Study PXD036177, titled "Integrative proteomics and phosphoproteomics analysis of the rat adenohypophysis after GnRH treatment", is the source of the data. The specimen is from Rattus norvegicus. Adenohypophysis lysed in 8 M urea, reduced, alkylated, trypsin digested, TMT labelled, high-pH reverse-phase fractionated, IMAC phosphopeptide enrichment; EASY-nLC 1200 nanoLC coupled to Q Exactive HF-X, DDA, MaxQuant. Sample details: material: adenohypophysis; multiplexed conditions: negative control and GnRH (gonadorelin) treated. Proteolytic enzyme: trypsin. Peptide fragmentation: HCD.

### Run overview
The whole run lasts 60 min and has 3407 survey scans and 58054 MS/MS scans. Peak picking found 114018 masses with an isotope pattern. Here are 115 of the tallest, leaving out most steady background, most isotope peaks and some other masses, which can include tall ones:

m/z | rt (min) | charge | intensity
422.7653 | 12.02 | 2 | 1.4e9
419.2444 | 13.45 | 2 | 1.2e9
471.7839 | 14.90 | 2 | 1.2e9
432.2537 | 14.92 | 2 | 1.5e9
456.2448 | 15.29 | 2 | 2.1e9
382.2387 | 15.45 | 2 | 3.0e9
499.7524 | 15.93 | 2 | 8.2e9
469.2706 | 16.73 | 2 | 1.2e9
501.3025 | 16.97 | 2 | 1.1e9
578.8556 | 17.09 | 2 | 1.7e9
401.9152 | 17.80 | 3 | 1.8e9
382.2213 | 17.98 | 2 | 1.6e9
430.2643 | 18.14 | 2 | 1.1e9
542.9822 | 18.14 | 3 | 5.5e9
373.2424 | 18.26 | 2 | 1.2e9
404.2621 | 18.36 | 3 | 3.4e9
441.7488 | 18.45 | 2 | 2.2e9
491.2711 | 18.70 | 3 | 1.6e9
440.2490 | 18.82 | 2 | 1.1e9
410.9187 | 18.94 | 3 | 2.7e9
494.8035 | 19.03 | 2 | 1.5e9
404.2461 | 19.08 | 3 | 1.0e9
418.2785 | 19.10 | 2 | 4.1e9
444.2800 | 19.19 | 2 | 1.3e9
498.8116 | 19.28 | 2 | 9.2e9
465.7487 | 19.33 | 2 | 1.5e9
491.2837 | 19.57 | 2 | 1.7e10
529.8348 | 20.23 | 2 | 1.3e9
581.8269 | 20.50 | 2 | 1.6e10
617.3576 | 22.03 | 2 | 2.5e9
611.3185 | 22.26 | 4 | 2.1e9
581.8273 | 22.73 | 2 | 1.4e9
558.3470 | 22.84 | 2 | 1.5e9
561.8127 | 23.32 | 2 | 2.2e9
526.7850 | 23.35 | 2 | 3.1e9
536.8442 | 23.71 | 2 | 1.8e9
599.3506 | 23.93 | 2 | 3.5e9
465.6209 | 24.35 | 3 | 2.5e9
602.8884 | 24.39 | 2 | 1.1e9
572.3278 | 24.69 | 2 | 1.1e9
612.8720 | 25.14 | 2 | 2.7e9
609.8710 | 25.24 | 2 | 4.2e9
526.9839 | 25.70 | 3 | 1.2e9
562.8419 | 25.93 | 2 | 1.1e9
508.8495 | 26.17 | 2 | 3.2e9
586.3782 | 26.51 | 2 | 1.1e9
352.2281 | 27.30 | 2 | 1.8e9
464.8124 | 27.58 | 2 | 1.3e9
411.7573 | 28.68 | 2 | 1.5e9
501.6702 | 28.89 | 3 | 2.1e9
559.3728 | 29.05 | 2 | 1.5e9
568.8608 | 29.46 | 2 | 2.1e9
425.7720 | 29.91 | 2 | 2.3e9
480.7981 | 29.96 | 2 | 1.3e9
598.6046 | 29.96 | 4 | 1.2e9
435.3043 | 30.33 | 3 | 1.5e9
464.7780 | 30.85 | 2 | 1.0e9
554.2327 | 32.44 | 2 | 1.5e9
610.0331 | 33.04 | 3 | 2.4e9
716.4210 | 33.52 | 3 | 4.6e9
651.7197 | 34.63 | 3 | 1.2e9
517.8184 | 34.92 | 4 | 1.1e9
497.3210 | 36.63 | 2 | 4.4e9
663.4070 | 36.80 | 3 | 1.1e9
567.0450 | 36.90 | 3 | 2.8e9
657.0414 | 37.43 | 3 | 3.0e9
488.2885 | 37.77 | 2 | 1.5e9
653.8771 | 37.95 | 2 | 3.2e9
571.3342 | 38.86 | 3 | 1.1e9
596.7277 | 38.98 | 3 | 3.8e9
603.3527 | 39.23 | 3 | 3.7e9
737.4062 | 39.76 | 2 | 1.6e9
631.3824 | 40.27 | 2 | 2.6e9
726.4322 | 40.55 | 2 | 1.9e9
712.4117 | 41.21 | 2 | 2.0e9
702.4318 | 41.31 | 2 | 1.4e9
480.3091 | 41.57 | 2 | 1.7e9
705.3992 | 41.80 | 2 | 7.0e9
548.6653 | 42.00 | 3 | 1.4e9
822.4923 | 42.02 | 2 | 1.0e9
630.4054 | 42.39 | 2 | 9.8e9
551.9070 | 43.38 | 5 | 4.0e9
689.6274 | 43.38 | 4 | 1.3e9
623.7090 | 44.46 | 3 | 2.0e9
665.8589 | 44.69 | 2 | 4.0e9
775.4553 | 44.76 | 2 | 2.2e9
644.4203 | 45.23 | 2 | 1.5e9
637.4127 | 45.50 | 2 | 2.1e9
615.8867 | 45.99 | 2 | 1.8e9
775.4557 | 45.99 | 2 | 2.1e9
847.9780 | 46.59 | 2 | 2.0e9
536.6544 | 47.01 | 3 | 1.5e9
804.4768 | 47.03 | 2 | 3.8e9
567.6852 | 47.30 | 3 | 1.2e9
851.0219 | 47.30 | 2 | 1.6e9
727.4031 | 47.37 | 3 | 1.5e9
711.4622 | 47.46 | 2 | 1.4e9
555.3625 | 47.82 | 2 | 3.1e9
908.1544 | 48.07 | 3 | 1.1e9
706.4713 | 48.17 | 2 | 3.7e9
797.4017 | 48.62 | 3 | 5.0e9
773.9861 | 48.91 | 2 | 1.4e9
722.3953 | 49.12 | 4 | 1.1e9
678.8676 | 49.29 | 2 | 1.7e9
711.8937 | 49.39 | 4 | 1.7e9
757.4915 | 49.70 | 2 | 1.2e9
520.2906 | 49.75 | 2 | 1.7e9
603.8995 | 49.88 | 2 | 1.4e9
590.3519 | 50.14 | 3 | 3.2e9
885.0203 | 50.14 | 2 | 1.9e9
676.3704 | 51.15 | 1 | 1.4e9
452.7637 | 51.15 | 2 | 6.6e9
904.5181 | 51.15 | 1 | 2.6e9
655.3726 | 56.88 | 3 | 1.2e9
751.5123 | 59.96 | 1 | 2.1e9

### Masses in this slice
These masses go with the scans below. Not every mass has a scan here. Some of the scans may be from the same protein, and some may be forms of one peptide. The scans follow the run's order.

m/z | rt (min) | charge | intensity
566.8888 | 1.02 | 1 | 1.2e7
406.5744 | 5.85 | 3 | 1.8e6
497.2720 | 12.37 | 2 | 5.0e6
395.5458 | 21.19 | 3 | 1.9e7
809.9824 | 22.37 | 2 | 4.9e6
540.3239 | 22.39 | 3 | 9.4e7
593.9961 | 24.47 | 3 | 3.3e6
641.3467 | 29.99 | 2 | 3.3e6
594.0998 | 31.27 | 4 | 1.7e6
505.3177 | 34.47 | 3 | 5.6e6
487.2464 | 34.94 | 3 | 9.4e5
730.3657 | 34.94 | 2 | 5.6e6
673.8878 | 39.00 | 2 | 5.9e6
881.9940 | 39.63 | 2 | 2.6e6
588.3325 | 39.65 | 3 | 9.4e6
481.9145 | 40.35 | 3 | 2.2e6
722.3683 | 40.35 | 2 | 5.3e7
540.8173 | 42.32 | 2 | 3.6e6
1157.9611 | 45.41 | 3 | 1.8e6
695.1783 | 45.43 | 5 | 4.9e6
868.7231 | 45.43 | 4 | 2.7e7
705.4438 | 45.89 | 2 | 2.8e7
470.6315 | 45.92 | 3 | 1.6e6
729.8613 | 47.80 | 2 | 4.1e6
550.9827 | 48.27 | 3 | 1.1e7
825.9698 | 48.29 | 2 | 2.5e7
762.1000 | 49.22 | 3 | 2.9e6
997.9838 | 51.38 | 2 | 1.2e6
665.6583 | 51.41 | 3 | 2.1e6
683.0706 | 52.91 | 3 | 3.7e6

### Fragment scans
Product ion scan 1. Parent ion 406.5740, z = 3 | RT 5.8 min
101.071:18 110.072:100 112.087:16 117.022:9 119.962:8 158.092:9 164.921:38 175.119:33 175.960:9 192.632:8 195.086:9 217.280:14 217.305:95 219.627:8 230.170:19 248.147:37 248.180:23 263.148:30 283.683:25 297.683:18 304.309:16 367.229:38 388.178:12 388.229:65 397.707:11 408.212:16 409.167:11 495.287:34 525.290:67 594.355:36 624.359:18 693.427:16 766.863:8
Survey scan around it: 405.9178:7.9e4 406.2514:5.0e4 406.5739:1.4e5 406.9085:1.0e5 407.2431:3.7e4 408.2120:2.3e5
Ranking:
1) [TMT6plex]-HQVVHGGVR 0.99
Peak labels:
  175.12 y1
  388.23 y4
  525.29 y5
  263.15 y5(2+)
  624.36 y6
  367.23 b1
  495.29 b2
  248.15 b2(2+)
  594.36 b3
  297.68 b3(2+)
  693.43 b4
  158.09 y1-NH3
  195.09 int HG
  101.07 immonium Q
  110.07 immonium H
  112.09 immonium R-NH3
  230.17 cleaved tag

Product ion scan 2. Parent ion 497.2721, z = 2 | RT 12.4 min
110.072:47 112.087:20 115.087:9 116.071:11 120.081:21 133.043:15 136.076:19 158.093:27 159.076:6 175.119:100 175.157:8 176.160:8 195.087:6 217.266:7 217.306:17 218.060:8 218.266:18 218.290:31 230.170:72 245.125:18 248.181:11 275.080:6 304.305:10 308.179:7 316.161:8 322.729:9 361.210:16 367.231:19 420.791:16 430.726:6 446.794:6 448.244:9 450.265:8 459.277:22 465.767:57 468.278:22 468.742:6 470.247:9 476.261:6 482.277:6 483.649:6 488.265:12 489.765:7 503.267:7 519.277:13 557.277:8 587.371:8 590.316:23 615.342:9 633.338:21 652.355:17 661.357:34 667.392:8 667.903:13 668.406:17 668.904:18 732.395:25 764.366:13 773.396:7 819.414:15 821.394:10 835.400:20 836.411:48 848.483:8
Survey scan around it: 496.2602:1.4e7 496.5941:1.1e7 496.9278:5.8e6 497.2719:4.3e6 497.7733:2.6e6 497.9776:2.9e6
Ranking:
1) [TMT6plex]-MSAAAASR 0.99
Peak labels:
  175.12 y1
  633.34 y7
  361.21 b1
  448.24 b2
  519.28 b3
  590.32 b4
  661.36 b5
  732.40 b6
  819.41 b7
  158.09 y1-NH3
  245.13 y2-NH3
  316.16 y3-NH3
  488.27 p-H2O(2+)
  112.09 immonium R-NH3
  230.17 cleaved tag

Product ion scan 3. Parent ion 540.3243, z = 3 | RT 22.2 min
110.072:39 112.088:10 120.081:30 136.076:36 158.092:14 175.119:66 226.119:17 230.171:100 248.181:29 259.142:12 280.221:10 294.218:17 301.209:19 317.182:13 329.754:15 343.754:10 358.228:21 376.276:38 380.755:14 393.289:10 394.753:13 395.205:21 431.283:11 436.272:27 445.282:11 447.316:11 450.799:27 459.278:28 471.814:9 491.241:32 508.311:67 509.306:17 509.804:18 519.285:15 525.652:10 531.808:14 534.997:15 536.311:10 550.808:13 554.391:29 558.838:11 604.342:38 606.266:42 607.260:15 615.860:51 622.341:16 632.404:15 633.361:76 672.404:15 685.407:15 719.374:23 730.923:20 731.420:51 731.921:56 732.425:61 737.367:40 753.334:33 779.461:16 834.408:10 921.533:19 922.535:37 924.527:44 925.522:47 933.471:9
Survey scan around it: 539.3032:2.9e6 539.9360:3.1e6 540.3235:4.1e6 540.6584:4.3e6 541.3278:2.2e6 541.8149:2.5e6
Ranking:
1) [TMT6plex]-K[TMT6plex]VVDDTNITR 0.99
Peak labels:
  175.12 y1
  604.34 y5
  719.37 y6
  834.41 y7
  933.47 y8
  294.22 b1(2+)
  343.75 b2(2+)
  393.29 b3(2+)
  450.80 b4(2+)
  508.31 b5(2+)
  558.84 b6(2+)
  615.86 b7(2+)
  672.40 b8(2+)
  158.09 y1-NH3
  259.14 y2-NH3
  112.09 immonium R-NH3
  230.17 cleaved tag

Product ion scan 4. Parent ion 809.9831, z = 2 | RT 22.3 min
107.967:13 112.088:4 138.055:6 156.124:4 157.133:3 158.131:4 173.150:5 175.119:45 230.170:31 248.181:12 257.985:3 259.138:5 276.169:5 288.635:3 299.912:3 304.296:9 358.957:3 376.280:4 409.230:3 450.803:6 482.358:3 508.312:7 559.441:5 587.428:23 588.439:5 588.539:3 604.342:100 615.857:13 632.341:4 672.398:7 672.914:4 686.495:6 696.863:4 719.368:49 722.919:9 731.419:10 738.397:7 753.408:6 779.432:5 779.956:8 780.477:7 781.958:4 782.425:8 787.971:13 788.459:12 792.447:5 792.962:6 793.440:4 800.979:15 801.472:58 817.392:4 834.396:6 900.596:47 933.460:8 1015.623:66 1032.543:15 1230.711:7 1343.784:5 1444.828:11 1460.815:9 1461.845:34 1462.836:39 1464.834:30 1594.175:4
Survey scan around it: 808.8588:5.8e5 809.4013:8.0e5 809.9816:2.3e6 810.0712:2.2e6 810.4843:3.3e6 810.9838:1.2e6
The same neutral mass as scan 3, at another charge and at about the same time. Recurring here: scan 3's b5(2+), b7(2+), b8(2+), y1, y5, y6, y7 and y8.
Ranking:
1) [TMT6plex]-K[TMT6plex]VVDDTNITR 0.99
Peak labels:
  175.12 y1
  276.17 y2
  604.34 y5
  719.37 y6
  834.40 y7
  933.46 y8
  1032.54 y9
  587.43 b1
  686.50 b2
  900.60 b4
  1015.62 b5
  508.31 b5(2+)
  1230.71 b7
  615.86 b7(2+)
  1343.78 b8
  672.40 b8(2+)
  1444.83 b9
  722.92 b9(2+)
  259.14 y2-NH3
  559.44 a1
  800.98 p-H2O(2+)
  801.47 p-NH3(2+)
  112.09 immonium R-NH3
  230.17 cleaved tag

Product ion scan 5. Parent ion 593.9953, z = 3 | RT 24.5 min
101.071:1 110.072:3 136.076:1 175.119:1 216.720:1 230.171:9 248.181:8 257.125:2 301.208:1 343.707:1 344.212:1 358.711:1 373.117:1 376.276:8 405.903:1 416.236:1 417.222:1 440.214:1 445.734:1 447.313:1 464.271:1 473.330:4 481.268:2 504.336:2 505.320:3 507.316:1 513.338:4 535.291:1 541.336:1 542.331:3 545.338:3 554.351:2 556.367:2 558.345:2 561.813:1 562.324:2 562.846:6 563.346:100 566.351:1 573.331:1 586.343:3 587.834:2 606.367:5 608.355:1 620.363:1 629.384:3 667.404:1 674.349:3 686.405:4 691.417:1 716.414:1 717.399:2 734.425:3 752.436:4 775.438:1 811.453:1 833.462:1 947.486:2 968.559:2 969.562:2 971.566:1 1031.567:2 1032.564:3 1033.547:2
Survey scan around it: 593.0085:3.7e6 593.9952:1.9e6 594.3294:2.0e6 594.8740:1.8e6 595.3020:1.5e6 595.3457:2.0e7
Ranking:
1) [TMT6plex]-SAGLAGM[Oxidation]GGVQTEK[TMT6plex] 0.90
Peak labels:
  376.28 y1
  505.32 y2
  606.37 y3
  734.43 y4
  558.35 b4
  629.38 b5
  686.41 b6
  947.49 b9
  716.41 y4-H2O
  717.40 y4-NH3
  358.71 y4-H2O(2+)
  101.07 immonium Q
  230.17 cleaved tag

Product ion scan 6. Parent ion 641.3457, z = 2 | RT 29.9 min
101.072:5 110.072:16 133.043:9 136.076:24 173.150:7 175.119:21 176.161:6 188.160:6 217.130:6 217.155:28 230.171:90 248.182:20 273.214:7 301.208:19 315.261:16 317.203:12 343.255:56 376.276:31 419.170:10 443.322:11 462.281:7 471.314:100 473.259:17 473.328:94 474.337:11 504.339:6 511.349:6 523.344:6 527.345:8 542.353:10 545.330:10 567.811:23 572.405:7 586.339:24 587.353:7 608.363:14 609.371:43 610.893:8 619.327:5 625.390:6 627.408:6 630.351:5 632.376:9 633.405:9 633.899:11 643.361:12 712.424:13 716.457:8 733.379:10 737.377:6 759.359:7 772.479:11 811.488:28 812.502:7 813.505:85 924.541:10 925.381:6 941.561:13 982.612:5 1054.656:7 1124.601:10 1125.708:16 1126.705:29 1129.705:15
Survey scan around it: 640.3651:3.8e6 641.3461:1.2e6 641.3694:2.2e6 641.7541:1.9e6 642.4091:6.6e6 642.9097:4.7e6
Ranking: unassigned

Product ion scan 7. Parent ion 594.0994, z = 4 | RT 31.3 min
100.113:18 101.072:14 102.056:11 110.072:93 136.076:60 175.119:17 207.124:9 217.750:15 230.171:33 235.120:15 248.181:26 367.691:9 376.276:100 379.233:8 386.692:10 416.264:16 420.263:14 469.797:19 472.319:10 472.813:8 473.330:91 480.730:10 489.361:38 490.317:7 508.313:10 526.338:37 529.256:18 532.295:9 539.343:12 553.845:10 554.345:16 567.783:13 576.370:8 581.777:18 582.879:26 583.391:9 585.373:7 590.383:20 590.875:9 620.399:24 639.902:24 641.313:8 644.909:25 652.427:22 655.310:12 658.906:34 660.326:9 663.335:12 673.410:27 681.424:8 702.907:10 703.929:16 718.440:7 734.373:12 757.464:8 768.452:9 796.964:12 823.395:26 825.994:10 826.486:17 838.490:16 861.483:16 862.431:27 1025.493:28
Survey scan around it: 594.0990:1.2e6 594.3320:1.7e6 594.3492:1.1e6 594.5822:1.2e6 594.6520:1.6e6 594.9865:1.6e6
Ranking:
1) [TMT6plex]-HK[TMT6plex]DVIINQEGEYIK[TMT6plex] 0.99
Peak labels:
  376.28 y1
  489.36 y2
  652.43 y3
  838.49 y5
  420.26 b3(2+)
  469.80 b4(2+)
  526.34 b5(2+)
  582.88 b6(2+)
  639.90 b7(2+)
  703.93 b8(2+)
  768.45 b9(2+)
  796.96 b10(2+)
  861.48 b11(2+)
  101.07 immonium Q
  102.06 immonium E
  110.07 immonium H
  136.08 immonium Y
  230.17 cleaved tag
Probably co-isolated: [TMT6plex]-SSQMAQYHFPK[TMT6plex]/3 at m/z 594.65, with y2 473.33, b3 532.30, y3 620.40, b4 663.34, b5 734.37, b6 862.43, b7 1025.49

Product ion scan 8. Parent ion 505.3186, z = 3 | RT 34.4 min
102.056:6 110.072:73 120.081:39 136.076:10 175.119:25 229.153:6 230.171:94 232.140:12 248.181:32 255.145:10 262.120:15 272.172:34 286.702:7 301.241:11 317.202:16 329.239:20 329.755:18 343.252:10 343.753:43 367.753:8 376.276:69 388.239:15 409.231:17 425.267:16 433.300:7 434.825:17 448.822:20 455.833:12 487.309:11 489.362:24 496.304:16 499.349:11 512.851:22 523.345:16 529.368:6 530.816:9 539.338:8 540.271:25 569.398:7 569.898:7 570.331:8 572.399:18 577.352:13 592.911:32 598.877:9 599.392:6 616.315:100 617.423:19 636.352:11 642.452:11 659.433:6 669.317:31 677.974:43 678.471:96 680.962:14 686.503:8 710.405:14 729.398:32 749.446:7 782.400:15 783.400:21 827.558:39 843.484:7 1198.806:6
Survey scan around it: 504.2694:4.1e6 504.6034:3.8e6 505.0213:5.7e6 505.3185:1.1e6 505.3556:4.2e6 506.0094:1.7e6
Ranking:
1) [TMT6plex]-K[TMT6plex]FAADFK[TMT6plex] 0.90
Peak labels:
  376.28 y1
  523.35 y2
  367.75 b2(2+)
  496.30 b5(2+)
  120.08 immonium F
  230.17 cleaved tag
Probably co-isolated: [TMT6plex]-SPSDILEMHPR/3 at m/z 504.27, with y1 175.12, y2 272.17, y3 409.23, y4 540.27, b4 616.32, y5 669.32, b5 729.40, y6 782.40

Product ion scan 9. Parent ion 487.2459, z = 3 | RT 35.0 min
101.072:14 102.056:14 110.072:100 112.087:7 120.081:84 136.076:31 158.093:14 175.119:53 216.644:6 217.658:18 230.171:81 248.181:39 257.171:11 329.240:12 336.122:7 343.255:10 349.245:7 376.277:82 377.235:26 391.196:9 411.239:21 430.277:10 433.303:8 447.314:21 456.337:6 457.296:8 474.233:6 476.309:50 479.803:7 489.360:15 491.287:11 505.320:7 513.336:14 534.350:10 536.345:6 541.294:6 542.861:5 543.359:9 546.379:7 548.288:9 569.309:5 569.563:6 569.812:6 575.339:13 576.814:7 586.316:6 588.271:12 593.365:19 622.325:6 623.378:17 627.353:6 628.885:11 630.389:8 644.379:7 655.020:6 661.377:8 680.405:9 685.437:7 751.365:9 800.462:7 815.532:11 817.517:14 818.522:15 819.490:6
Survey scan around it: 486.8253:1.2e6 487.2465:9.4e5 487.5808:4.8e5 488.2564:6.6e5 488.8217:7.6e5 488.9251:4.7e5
Ranking:
1) [TMT6plex]-FVFGQNM[Oxidation]SER 0.99
Peak labels:
  175.12 y1
  391.20 y3
  476.31 b2
  623.38 b3
  680.41 b4
  158.09 y1-NH3
  474.23 y4-CH4SO
  349.25 a1
  101.07 immonium Q
  102.06 immonium E
  112.09 immonium R-NH3
  120.08 immonium F
  230.17 cleaved tag

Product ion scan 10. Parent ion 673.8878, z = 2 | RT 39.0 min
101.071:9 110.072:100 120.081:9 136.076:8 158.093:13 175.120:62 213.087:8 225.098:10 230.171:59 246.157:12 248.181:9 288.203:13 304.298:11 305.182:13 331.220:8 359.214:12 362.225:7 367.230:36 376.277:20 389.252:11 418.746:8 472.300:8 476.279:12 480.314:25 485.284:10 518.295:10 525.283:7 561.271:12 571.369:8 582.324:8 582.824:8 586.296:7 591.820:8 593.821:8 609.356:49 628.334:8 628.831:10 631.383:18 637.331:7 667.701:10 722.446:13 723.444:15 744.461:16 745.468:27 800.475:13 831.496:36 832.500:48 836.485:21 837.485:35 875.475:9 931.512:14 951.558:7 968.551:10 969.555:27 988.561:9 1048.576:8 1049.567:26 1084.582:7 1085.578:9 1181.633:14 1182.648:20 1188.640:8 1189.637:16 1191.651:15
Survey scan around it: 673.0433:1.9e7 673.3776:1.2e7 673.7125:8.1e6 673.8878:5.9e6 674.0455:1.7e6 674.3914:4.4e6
Ranking:
1) [TMT6plex]-ELVTQMIQR 0.90
Peak labels:
  175.12 y1
  875.48 y7
  988.56 y8
  359.21 b1
  472.30 b2
  571.37 b3
  800.48 b5
  931.51 b6
  158.09 y1-NH3
  331.22 a1
  101.07 immonium Q
  230.17 cleaved tag
Probably co-isolated: [TMT6plex]-HLEINPDHSIIETLR/3 at m/z 672.71, with y2 288.20, y3 389.25, b2 480.31, y4 518.30, b3 609.36, y5 631.38, b4 722.45, y6 744.46, y7 831.50, b5 836.49, y8 968.55

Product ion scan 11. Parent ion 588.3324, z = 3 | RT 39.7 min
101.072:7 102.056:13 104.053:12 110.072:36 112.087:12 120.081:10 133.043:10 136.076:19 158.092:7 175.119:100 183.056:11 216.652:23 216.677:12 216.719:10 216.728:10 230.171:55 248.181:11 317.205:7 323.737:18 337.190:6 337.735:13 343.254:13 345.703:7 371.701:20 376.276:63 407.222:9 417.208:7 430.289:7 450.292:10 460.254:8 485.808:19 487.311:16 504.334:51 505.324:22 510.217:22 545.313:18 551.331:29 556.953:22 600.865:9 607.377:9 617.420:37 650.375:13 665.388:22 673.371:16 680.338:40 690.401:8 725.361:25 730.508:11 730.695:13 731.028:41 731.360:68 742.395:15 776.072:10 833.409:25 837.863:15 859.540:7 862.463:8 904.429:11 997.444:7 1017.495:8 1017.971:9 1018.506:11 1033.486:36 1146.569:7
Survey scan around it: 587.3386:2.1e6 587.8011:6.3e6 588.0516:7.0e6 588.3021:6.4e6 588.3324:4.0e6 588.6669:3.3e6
Ranking:
1) [TMT6plex]-SLDQC[Carbamidomethyl]AEILQK[TMT6plex] 0.99
Peak labels:
  376.28 y1
  504.33 y2
  617.42 y3
  730.51 y4
  859.54 y5
  317.21 b1
  430.29 b2
  545.31 b3
  673.37 b4
  833.41 b5
  904.43 b6
  1033.49 b7
  1146.57 b8
  487.31 y2-NH3
  101.07 immonium Q
  102.06 immonium E
  133.04 immonium C(cam)
  230.17 cleaved tag

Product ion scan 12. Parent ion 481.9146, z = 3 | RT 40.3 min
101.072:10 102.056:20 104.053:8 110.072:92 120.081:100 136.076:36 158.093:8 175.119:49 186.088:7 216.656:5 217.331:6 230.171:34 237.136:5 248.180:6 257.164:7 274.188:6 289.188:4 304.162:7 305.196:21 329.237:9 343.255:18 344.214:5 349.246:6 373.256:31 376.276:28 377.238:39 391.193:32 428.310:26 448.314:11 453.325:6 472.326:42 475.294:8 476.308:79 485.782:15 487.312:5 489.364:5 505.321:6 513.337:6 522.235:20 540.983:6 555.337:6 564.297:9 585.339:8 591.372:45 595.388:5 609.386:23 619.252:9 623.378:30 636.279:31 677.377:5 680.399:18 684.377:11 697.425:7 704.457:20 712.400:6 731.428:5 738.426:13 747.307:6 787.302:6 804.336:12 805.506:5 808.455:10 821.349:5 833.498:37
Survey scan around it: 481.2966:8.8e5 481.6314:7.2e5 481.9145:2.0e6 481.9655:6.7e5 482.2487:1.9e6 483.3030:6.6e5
Against scan 9, the neutral mass is about 15.99 Da lighter. The peaks in common include that scan's b2, b3, b4, y1 and y3.
Ranking:
1) [TMT6plex]-FVFGQNMSER 0.99
Peak labels:
  175.12 y1
  304.16 y2
  391.19 y3
  522.24 y4
  636.28 y5
  377.24 b1
  476.31 b2
  623.38 b3
  680.40 b4
  808.46 b5
  158.09 y1-NH3
  619.25 y5-NH3
  747.31 y6-NH3
  804.34 y7-NH3
  349.25 a1
  448.31 a2
  595.39 a3
  186.09 int GQ
  101.07 immonium Q
  102.06 immonium E
  104.05 immonium M
  120.08 immonium F
  230.17 cleaved tag
Probably co-isolated: [TMT6plex]-VVYLEHVVVR/3 at m/z 481.30, with y2 274.19, y3 373.26, b2 428.31, y4 472.33, b3 591.37, y5 609.39, b4 704.46, y6 738.43, b5 833.50

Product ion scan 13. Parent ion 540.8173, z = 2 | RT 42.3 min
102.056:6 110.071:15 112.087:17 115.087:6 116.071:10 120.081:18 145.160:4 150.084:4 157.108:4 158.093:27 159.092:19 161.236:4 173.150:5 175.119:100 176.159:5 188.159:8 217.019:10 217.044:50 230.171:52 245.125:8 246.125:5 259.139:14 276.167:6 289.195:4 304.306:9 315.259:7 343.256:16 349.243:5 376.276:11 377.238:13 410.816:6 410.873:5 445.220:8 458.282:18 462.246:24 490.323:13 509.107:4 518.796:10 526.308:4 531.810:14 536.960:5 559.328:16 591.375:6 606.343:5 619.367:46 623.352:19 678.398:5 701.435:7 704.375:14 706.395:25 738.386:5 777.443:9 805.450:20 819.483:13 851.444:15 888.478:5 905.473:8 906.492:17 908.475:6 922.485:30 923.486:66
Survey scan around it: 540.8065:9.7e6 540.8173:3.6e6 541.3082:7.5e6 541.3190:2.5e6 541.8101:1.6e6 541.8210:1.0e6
Ranking:
1) [TMT6plex]-LDTFLSR 0.95
Peak labels:
  175.12 y1
  623.35 y5
  738.39 y6
  343.26 b1
  458.28 b2
  559.33 b3
  706.40 b4
  819.48 b5
  157.11 y1-H2O
  158.09 y1-NH3
  245.13 y2-NH3
  315.26 a1
  531.81 p-H2O(2+)
  112.09 immonium R-NH3
  120.08 immonium F
  230.17 cleaved tag

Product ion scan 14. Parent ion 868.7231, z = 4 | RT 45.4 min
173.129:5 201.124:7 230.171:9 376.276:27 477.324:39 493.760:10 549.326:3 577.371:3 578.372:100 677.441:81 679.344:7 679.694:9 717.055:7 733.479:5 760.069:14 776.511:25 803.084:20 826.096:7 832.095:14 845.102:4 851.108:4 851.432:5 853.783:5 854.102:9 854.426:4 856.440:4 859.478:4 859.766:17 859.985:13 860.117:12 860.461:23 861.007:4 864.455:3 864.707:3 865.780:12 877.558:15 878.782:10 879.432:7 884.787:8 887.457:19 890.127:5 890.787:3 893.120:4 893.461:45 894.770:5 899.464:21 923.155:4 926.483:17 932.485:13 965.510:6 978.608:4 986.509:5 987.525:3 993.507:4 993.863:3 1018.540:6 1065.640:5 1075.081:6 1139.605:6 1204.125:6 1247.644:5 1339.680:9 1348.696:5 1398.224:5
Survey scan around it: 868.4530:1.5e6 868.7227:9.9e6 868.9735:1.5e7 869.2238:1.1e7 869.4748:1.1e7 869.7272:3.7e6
Ranking:
1) [TMT6plex]-NREELDK[TMT6plex]YWSQQIEESTTVVTTK[TMT6plex] 0.99
Peak labels:
  376.28 y1
  477.32 y2
  578.37 y3
  677.44 y4
  776.51 y5
  877.56 y6
  978.61 y7
  1065.64 y8
  986.51 b6
  493.76 b6(2+)
  1018.54 b12(2+)
  1075.08 b13(2+)
  717.06 b13(3+)
  1139.61 b14(2+)
  760.07 b14(3+)
  1204.13 b15(2+)
  803.08 b15(3+)
  1247.64 b16(2+)
  832.10 b16(3+)
  865.78 b17(3+)
  1348.70 b18(2+)
  899.46 b18(3+)
  1398.22 b19(2+)
  932.49 b19(3+)
  965.51 b20(3+)
  1339.68 b18-H2O(2+)
  173.13 int TV-CO
  201.12 int TV
  230.17 cleaved tag

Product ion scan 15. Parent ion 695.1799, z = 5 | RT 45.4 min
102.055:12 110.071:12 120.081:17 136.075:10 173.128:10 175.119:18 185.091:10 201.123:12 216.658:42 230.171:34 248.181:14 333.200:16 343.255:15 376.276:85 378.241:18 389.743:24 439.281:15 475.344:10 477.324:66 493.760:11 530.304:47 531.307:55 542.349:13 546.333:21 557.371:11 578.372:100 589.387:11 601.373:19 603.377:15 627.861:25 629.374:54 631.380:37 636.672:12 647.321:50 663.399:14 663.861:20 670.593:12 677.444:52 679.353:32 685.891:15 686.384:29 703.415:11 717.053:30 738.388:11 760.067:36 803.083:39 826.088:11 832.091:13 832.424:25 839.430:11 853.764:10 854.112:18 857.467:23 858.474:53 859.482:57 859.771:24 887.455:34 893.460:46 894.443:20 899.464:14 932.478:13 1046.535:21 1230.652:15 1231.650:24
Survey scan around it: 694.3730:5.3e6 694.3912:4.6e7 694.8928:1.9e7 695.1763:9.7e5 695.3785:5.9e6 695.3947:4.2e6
Same neutral mass as scan 14, in a different charge state and at about the same time. The peaks in common include scan 14's b15(3+), b16(3+), b18(3+), b19(3+), y1, y2, y3 and y4.
Ranking:
1) [TMT6plex]-NREELDK[TMT6plex]YWSQQIEESTTVVTTK[TMT6plex] 0.99
Peak labels:
  376.28 y1
  477.32 y2
  578.37 y3
  677.44 y4
  439.28 y6(2+)
  493.76 b6(2+)
  636.67 b11(3+)
  679.35 b12(3+)
  717.05 b13(3+)
  760.07 b14(3+)
  803.08 b15(3+)
  832.09 b16(3+)
  899.46 b18(3+)
  932.48 b19(3+)
  102.06 immonium E
  136.08 immonium Y
  230.17 cleaved tag
  832.42 b16(3+) 13C

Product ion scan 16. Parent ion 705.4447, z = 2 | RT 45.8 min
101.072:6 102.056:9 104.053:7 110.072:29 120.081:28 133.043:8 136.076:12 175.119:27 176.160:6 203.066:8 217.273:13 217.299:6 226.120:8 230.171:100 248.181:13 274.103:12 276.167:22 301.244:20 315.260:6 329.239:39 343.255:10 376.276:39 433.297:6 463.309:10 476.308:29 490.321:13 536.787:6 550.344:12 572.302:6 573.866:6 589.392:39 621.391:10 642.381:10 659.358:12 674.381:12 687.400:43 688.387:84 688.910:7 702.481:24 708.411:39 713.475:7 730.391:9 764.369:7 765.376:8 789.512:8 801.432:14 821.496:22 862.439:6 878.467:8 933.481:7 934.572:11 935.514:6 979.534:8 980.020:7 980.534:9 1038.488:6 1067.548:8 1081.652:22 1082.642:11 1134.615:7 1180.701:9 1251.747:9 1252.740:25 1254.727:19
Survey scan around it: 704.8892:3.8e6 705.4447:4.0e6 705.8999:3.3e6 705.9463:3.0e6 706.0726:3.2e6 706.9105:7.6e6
Ranking:
1) [TMT6plex]-VFLISASSK[TMT6plex] 0.99
Peak labels:
  376.28 y1
  463.31 y2
  550.34 y3
  708.41 y5
  821.50 y6
  934.57 y7
  1081.65 y8
  329.24 b1
  476.31 b2
  589.39 b3
  702.48 b4
  789.51 b5
  301.24 a1
  120.08 immonium F
  230.17 cleaved tag

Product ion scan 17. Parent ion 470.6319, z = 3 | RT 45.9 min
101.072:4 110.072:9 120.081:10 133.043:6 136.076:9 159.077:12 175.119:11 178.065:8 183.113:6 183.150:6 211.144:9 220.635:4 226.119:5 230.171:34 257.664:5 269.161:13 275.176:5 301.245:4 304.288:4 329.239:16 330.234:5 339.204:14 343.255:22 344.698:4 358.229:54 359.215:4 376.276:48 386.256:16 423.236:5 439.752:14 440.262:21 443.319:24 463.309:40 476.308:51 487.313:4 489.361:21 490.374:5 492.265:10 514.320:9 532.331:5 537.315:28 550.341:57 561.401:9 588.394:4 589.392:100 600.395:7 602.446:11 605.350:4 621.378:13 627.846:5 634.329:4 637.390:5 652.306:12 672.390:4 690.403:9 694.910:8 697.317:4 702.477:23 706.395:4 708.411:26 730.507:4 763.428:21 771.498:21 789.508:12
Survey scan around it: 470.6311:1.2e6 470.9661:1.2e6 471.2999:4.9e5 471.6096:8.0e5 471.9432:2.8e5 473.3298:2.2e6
The same neutral mass as scan 16, at another charge and at about the same time. Shared peaks include scan 16's b2, b3, b4, b5, y1, y2, y3 and y5.
Ranking:
1) [TMT6plex]-VFLISASSK[TMT6plex] 0.99
Peak labels:
  376.28 y1
  463.31 y2
  550.34 y3
  621.38 y4
  708.41 y5
  329.24 b1
  476.31 b2
  589.39 b3
  702.48 b4
  789.51 b5
  532.33 y3-H2O
  690.40 y5-H2O
  771.50 b5-H2O
  301.25 a1
  561.40 a3
  159.08 int SA
  120.08 immonium F
  230.17 cleaved tag

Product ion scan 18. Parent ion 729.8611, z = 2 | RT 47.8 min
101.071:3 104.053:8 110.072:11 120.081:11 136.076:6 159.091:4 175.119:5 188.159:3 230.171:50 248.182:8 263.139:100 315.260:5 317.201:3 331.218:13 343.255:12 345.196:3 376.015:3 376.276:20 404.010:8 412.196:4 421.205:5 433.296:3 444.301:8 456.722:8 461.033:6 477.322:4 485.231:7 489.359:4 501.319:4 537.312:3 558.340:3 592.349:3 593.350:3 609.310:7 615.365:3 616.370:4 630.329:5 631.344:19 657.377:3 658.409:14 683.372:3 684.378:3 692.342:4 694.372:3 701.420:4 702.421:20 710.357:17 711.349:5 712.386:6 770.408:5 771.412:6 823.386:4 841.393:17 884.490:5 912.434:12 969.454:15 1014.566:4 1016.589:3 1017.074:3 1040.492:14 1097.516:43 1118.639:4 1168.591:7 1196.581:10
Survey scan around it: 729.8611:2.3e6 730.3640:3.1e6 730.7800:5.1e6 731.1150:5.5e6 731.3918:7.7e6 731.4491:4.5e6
Ranking:
1) [TMT6plex]-SYETMAGAGVPF 0.99
Peak labels:
  263.14 y2
  317.20 b1
  609.31 b3
  710.36 b4
  841.39 b5
  912.43 b6
  969.45 b7
  1040.49 b8
  1097.52 b9
  1196.58 b10
  692.34 b4-H2O
  823.39 b5-H2O
  1168.59 a10
  104.05 immonium M
  120.08 immonium F
  136.08 immonium Y
  230.17 cleaved tag

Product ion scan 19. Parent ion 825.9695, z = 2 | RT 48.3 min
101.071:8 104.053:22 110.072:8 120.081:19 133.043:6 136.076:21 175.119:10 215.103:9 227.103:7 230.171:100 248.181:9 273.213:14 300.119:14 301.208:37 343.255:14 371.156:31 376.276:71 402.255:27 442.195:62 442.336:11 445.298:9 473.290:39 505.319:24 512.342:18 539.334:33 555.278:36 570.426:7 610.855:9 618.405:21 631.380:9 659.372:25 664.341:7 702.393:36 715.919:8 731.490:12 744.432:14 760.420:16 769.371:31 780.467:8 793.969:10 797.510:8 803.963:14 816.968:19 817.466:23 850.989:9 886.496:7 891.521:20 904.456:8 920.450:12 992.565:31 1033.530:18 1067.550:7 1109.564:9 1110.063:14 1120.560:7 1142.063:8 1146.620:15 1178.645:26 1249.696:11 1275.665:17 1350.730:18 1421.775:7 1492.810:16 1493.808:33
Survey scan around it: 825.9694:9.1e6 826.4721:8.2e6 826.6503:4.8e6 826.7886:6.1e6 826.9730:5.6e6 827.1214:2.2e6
Ranking:
1) [TMT6plex]-ATAWTC[Carbamidomethyl]LLEK[TMT6plex] 0.99
Peak labels:
  376.28 y1
  505.32 y2
  618.41 y3
  731.49 y4
  891.52 y5
  992.57 y6
  1178.65 y7
  1350.73 y9
  301.21 b1
  402.26 b2
  473.29 b3
  659.37 b4
  760.42 b5
  920.45 b6
  1033.53 b7
  1146.62 b8
  1275.67 b9
  273.21 a1
  445.30 a3
  631.38 a4
  816.97 p-H2O(2+)
  133.04 immonium C(cam)
  230.17 cleaved tag
  817.47 p-H2O(2+) 13C

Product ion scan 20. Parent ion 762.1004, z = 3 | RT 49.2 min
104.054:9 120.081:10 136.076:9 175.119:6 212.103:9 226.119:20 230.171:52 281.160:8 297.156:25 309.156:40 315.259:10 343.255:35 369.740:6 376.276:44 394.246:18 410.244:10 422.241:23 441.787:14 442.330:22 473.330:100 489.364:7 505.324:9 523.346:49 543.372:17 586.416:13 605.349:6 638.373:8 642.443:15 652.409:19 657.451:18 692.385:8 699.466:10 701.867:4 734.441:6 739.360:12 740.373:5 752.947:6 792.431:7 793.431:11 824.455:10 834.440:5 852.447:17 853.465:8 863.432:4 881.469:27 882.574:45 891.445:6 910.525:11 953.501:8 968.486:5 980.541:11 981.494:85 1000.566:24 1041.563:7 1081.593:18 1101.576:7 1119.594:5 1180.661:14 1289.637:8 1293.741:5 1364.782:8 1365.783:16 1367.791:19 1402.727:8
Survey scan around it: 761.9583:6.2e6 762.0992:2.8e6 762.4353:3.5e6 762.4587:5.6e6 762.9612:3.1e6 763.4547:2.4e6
Ranking:
1) [TMT6plex]-SMFGSLEPPNIPQALPK[TMT6plex] 0.99
Peak labels:
  376.28 y1
  473.33 y2
  586.42 y3
  657.45 y4
  882.57 y6
  441.79 y6(2+)
  652.41 y10(2+)
  739.36 b5
  852.45 b6
  981.49 b7
  1289.64 b10
  1402.73 b11
  910.53 y15-NH3(2+)
  834.44 b6-H2O
  953.50 a7
  297.16 int PQA
  309.16 int PPN
  410.24 int IPQA
  422.24 int PPNI
  104.05 immonium M
  120.08 immonium F
  230.17 cleaved tag
Probably co-isolated: [TMT6plex]-LVTVGWDFK[TMT6plex]/2 at m/z 761.96, with y2 523.35, b3 543.37, y3 638.37, b4 642.44, b5 699.47, y4 824.46, y5 881.47, y6 980.54, b7 1000.57, y7 1081.59, y8 1180.66

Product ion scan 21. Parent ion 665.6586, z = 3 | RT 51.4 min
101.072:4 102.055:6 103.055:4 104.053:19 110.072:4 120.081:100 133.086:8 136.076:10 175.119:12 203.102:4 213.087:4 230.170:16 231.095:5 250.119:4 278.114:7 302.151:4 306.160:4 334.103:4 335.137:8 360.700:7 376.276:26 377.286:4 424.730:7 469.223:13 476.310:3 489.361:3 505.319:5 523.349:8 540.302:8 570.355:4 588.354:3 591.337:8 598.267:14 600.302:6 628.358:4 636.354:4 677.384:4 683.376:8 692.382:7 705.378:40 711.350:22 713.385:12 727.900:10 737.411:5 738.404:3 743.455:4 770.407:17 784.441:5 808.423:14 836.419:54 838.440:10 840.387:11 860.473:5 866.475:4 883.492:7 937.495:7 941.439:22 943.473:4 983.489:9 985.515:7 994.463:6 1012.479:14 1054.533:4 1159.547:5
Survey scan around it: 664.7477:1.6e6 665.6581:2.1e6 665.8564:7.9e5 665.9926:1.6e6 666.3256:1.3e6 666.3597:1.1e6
Ranking:
1) [TMT6plex]-FVDGGMFATELEYMR 0.99
Peak labels:
  175.12 y1
  306.16 y2
  469.22 y3
  598.27 y4
  711.35 y5
  840.39 y6
  941.44 y7
  1012.48 y8
  1159.55 y9
  476.31 b2
  591.34 b3
  705.38 b5
  836.42 b6
  983.49 b7
  1054.53 b8
  994.46 y8-H2O
  677.38 a5
  808.42 a6
  102.06 immonium E
  104.05 immonium M
  120.08 immonium F
  136.08 immonium Y
  230.17 cleaved tag

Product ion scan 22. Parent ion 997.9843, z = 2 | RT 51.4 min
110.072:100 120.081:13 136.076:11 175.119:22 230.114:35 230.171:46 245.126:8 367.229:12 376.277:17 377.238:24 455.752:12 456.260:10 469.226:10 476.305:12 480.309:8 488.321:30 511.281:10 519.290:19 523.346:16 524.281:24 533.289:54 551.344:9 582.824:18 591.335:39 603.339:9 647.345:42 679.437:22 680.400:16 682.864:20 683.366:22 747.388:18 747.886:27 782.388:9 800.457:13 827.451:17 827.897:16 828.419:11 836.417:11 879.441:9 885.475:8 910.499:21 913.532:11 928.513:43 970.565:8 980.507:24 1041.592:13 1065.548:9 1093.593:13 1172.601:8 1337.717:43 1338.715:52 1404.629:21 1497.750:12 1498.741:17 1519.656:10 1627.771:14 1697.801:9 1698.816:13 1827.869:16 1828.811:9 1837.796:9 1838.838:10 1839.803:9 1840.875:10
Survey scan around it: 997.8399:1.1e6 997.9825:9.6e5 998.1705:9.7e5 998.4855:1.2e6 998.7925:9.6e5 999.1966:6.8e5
Same neutral mass as scan 21, in a different charge state and at about the same time. Recurring here: scan 21's b2, b3, b6, y1 and y3.
Ranking:
1) [TMT6plex]-FVDGGMFATELEYMR 0.90
Peak labels:
  175.12 y1
  469.23 y3
  1404.63 y12
  1519.66 y13
  377.24 b1
  476.31 b2
  591.34 b3
  836.42 b6
  120.08 immonium F
  136.08 immonium Y
  230.17 cleaved tag
Probably co-isolated: [TMT6plex]-HLAEFTHVEAEC[Carbamidomethyl]PFLTFEDLLSR/3 at m/z 997.51, with y4 488.32, b6 928.51, y8 980.51, y9 1093.59, y11 1337.72, y12 1497.75

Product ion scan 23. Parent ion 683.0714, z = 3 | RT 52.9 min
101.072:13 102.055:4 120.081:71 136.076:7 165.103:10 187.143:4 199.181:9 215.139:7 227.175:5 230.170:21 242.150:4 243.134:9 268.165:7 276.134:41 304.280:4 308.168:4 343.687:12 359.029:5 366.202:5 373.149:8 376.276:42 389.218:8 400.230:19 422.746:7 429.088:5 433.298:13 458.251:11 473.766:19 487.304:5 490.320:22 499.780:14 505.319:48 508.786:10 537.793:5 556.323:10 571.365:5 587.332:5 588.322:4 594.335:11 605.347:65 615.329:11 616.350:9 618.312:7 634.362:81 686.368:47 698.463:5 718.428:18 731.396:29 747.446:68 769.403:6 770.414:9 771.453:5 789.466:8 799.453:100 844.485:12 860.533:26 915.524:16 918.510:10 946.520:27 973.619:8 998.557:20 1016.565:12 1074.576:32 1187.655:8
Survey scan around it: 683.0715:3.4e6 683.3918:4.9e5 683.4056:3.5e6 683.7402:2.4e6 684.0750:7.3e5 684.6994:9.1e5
Ranking:
1) [TMT6plex]-QQEALFQLLIEEK[TMT6plex] 0.90
Peak labels:
  376.28 y1
  505.32 y2
  634.36 y3
  747.45 y4
  860.53 y5
  973.62 y6
  615.33 b3
  686.37 b4
  799.45 b5
  946.52 b6
  1074.58 b7
  1187.66 b8
  616.35 y3-H2O
  587.33 a3
  771.45 a5
  199.18 int LL-CO
  215.14 int IE-CO
  227.18 int LL
  242.15 int QL
  243.13 int IE
  276.13 int FQ
  389.22 int LFQ
  101.07 immonium Q
  102.06 immonium E
  120.08 immonium F
  230.17 cleaved tag

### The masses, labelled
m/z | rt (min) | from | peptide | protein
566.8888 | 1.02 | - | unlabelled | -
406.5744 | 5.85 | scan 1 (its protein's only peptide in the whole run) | [TMT6plex]-HQVVHGGVR | Zfp92 (rests on one peptide)
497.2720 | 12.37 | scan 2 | [TMT6plex]-MSAAAASR | Mta2
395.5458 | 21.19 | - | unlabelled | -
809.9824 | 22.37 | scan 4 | [TMT6plex]-K[TMT6plex]VVDDTNITR | Krt18 (or a close relative)
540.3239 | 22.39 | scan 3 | [TMT6plex]-K[TMT6plex]VVDDTNITR | Krt18 (or a close relative)
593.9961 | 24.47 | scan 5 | [TMT6plex]-SAGLAGM[Oxidation]GGVQTEK[TMT6plex] | Krt18 (or a close relative)
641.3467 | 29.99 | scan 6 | unlabelled | -
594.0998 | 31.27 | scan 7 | [TMT6plex]-HK[TMT6plex]DVIINQEGEYIK[TMT6plex] | Eml4
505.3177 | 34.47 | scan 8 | [TMT6plex]-K[TMT6plex]FAADFK[TMT6plex] | Inpp1
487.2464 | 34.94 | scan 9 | [TMT6plex]-FVFGQNM[Oxidation]SER | Ranbp3
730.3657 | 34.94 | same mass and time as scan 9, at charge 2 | [TMT6plex]-FVFGQNM[Oxidation]SER | Ranbp3
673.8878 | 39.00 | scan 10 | [TMT6plex]-ELVTQMIQR | Pik3r4
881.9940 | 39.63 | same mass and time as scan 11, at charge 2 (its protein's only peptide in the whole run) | [TMT6plex]-SLDQC[Carbamidomethyl]AEILQK[TMT6plex] | Zgpat (rests on one peptide)
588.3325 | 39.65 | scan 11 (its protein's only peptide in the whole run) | [TMT6plex]-SLDQC[Carbamidomethyl]AEILQK[TMT6plex] | Zgpat (rests on one peptide)
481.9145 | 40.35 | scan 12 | [TMT6plex]-FVFGQNMSER | Ranbp3
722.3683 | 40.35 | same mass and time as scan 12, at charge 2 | [TMT6plex]-FVFGQNMSER | Ranbp3
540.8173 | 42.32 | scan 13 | [TMT6plex]-LDTFLSR | Inpp1
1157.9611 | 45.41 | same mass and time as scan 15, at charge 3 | [TMT6plex]-NREELDK[TMT6plex]YWSQQIEESTTVVTTK[TMT6plex] | Krt18 (or a close relative)
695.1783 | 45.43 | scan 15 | [TMT6plex]-NREELDK[TMT6plex]YWSQQIEESTTVVTTK[TMT6plex] | Krt18 (or a close relative)
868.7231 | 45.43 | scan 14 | [TMT6plex]-NREELDK[TMT6plex]YWSQQIEESTTVVTTK[TMT6plex] | Krt18 (or a close relative)
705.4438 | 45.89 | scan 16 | [TMT6plex]-VFLISASSK[TMT6plex] | Ranbp3
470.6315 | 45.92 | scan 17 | [TMT6plex]-VFLISASSK[TMT6plex] | Ranbp3
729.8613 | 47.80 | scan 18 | [TMT6plex]-SYETMAGAGVPF | Mta2
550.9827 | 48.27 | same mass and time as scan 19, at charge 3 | [TMT6plex]-ATAWTC[Carbamidomethyl]LLEK[TMT6plex] | Ranbp3
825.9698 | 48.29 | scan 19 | [TMT6plex]-ATAWTC[Carbamidomethyl]LLEK[TMT6plex] | Ranbp3
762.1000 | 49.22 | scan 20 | [TMT6plex]-SMFGSLEPPNIPQALPK[TMT6plex] | Pik3r4
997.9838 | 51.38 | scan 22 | [TMT6plex]-FVDGGMFATELEYMR | Pik3r4
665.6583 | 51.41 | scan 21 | [TMT6plex]-FVDGGMFATELEYMR | Pik3r4
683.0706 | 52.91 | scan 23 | [TMT6plex]-QQEALFQLLIEEK[TMT6plex] | Inpp1

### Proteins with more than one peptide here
- Scans 2 and 18: 2 peptides of Metastasis-associated gene family, member 2 (Mta2, B2GV01). These scans cover residues 220-227 and 561-572 of its 668 residues.
- Scans 3, 4, 5, 14 and 15: 3 peptides of Keratin, type I cytoskeletal 18 (Krt18, Q5BJY9). These scans cover residues 60-73, 180-189 and 256-278 of its 423 residues.
- Scans 8, 13 and 23: 3 peptides of inositol-1,4-bisphosphate 1-phosphatase (Inpp1, A0ABK0LV86). These scans cover residues 71-83, 91-97 and 425-431 of its 443 residues.
- Scans 9, 12, 16, 17 and 19: 3 peptides of Ran-binding protein 3 (Ranbp3, A0A8I5ZVI9). These scans cover residues 348-357, 406-415 and 514-522 of its 594 residues.
- Scans 10, 20, 21 and 22: 3 peptides of Phosphoinositide 3-kinase regulatory subunit 4 (Pik3r4, P0C0R5). These scans cover residues 202-216, 288-296 and 861-877 of its 1358 residues.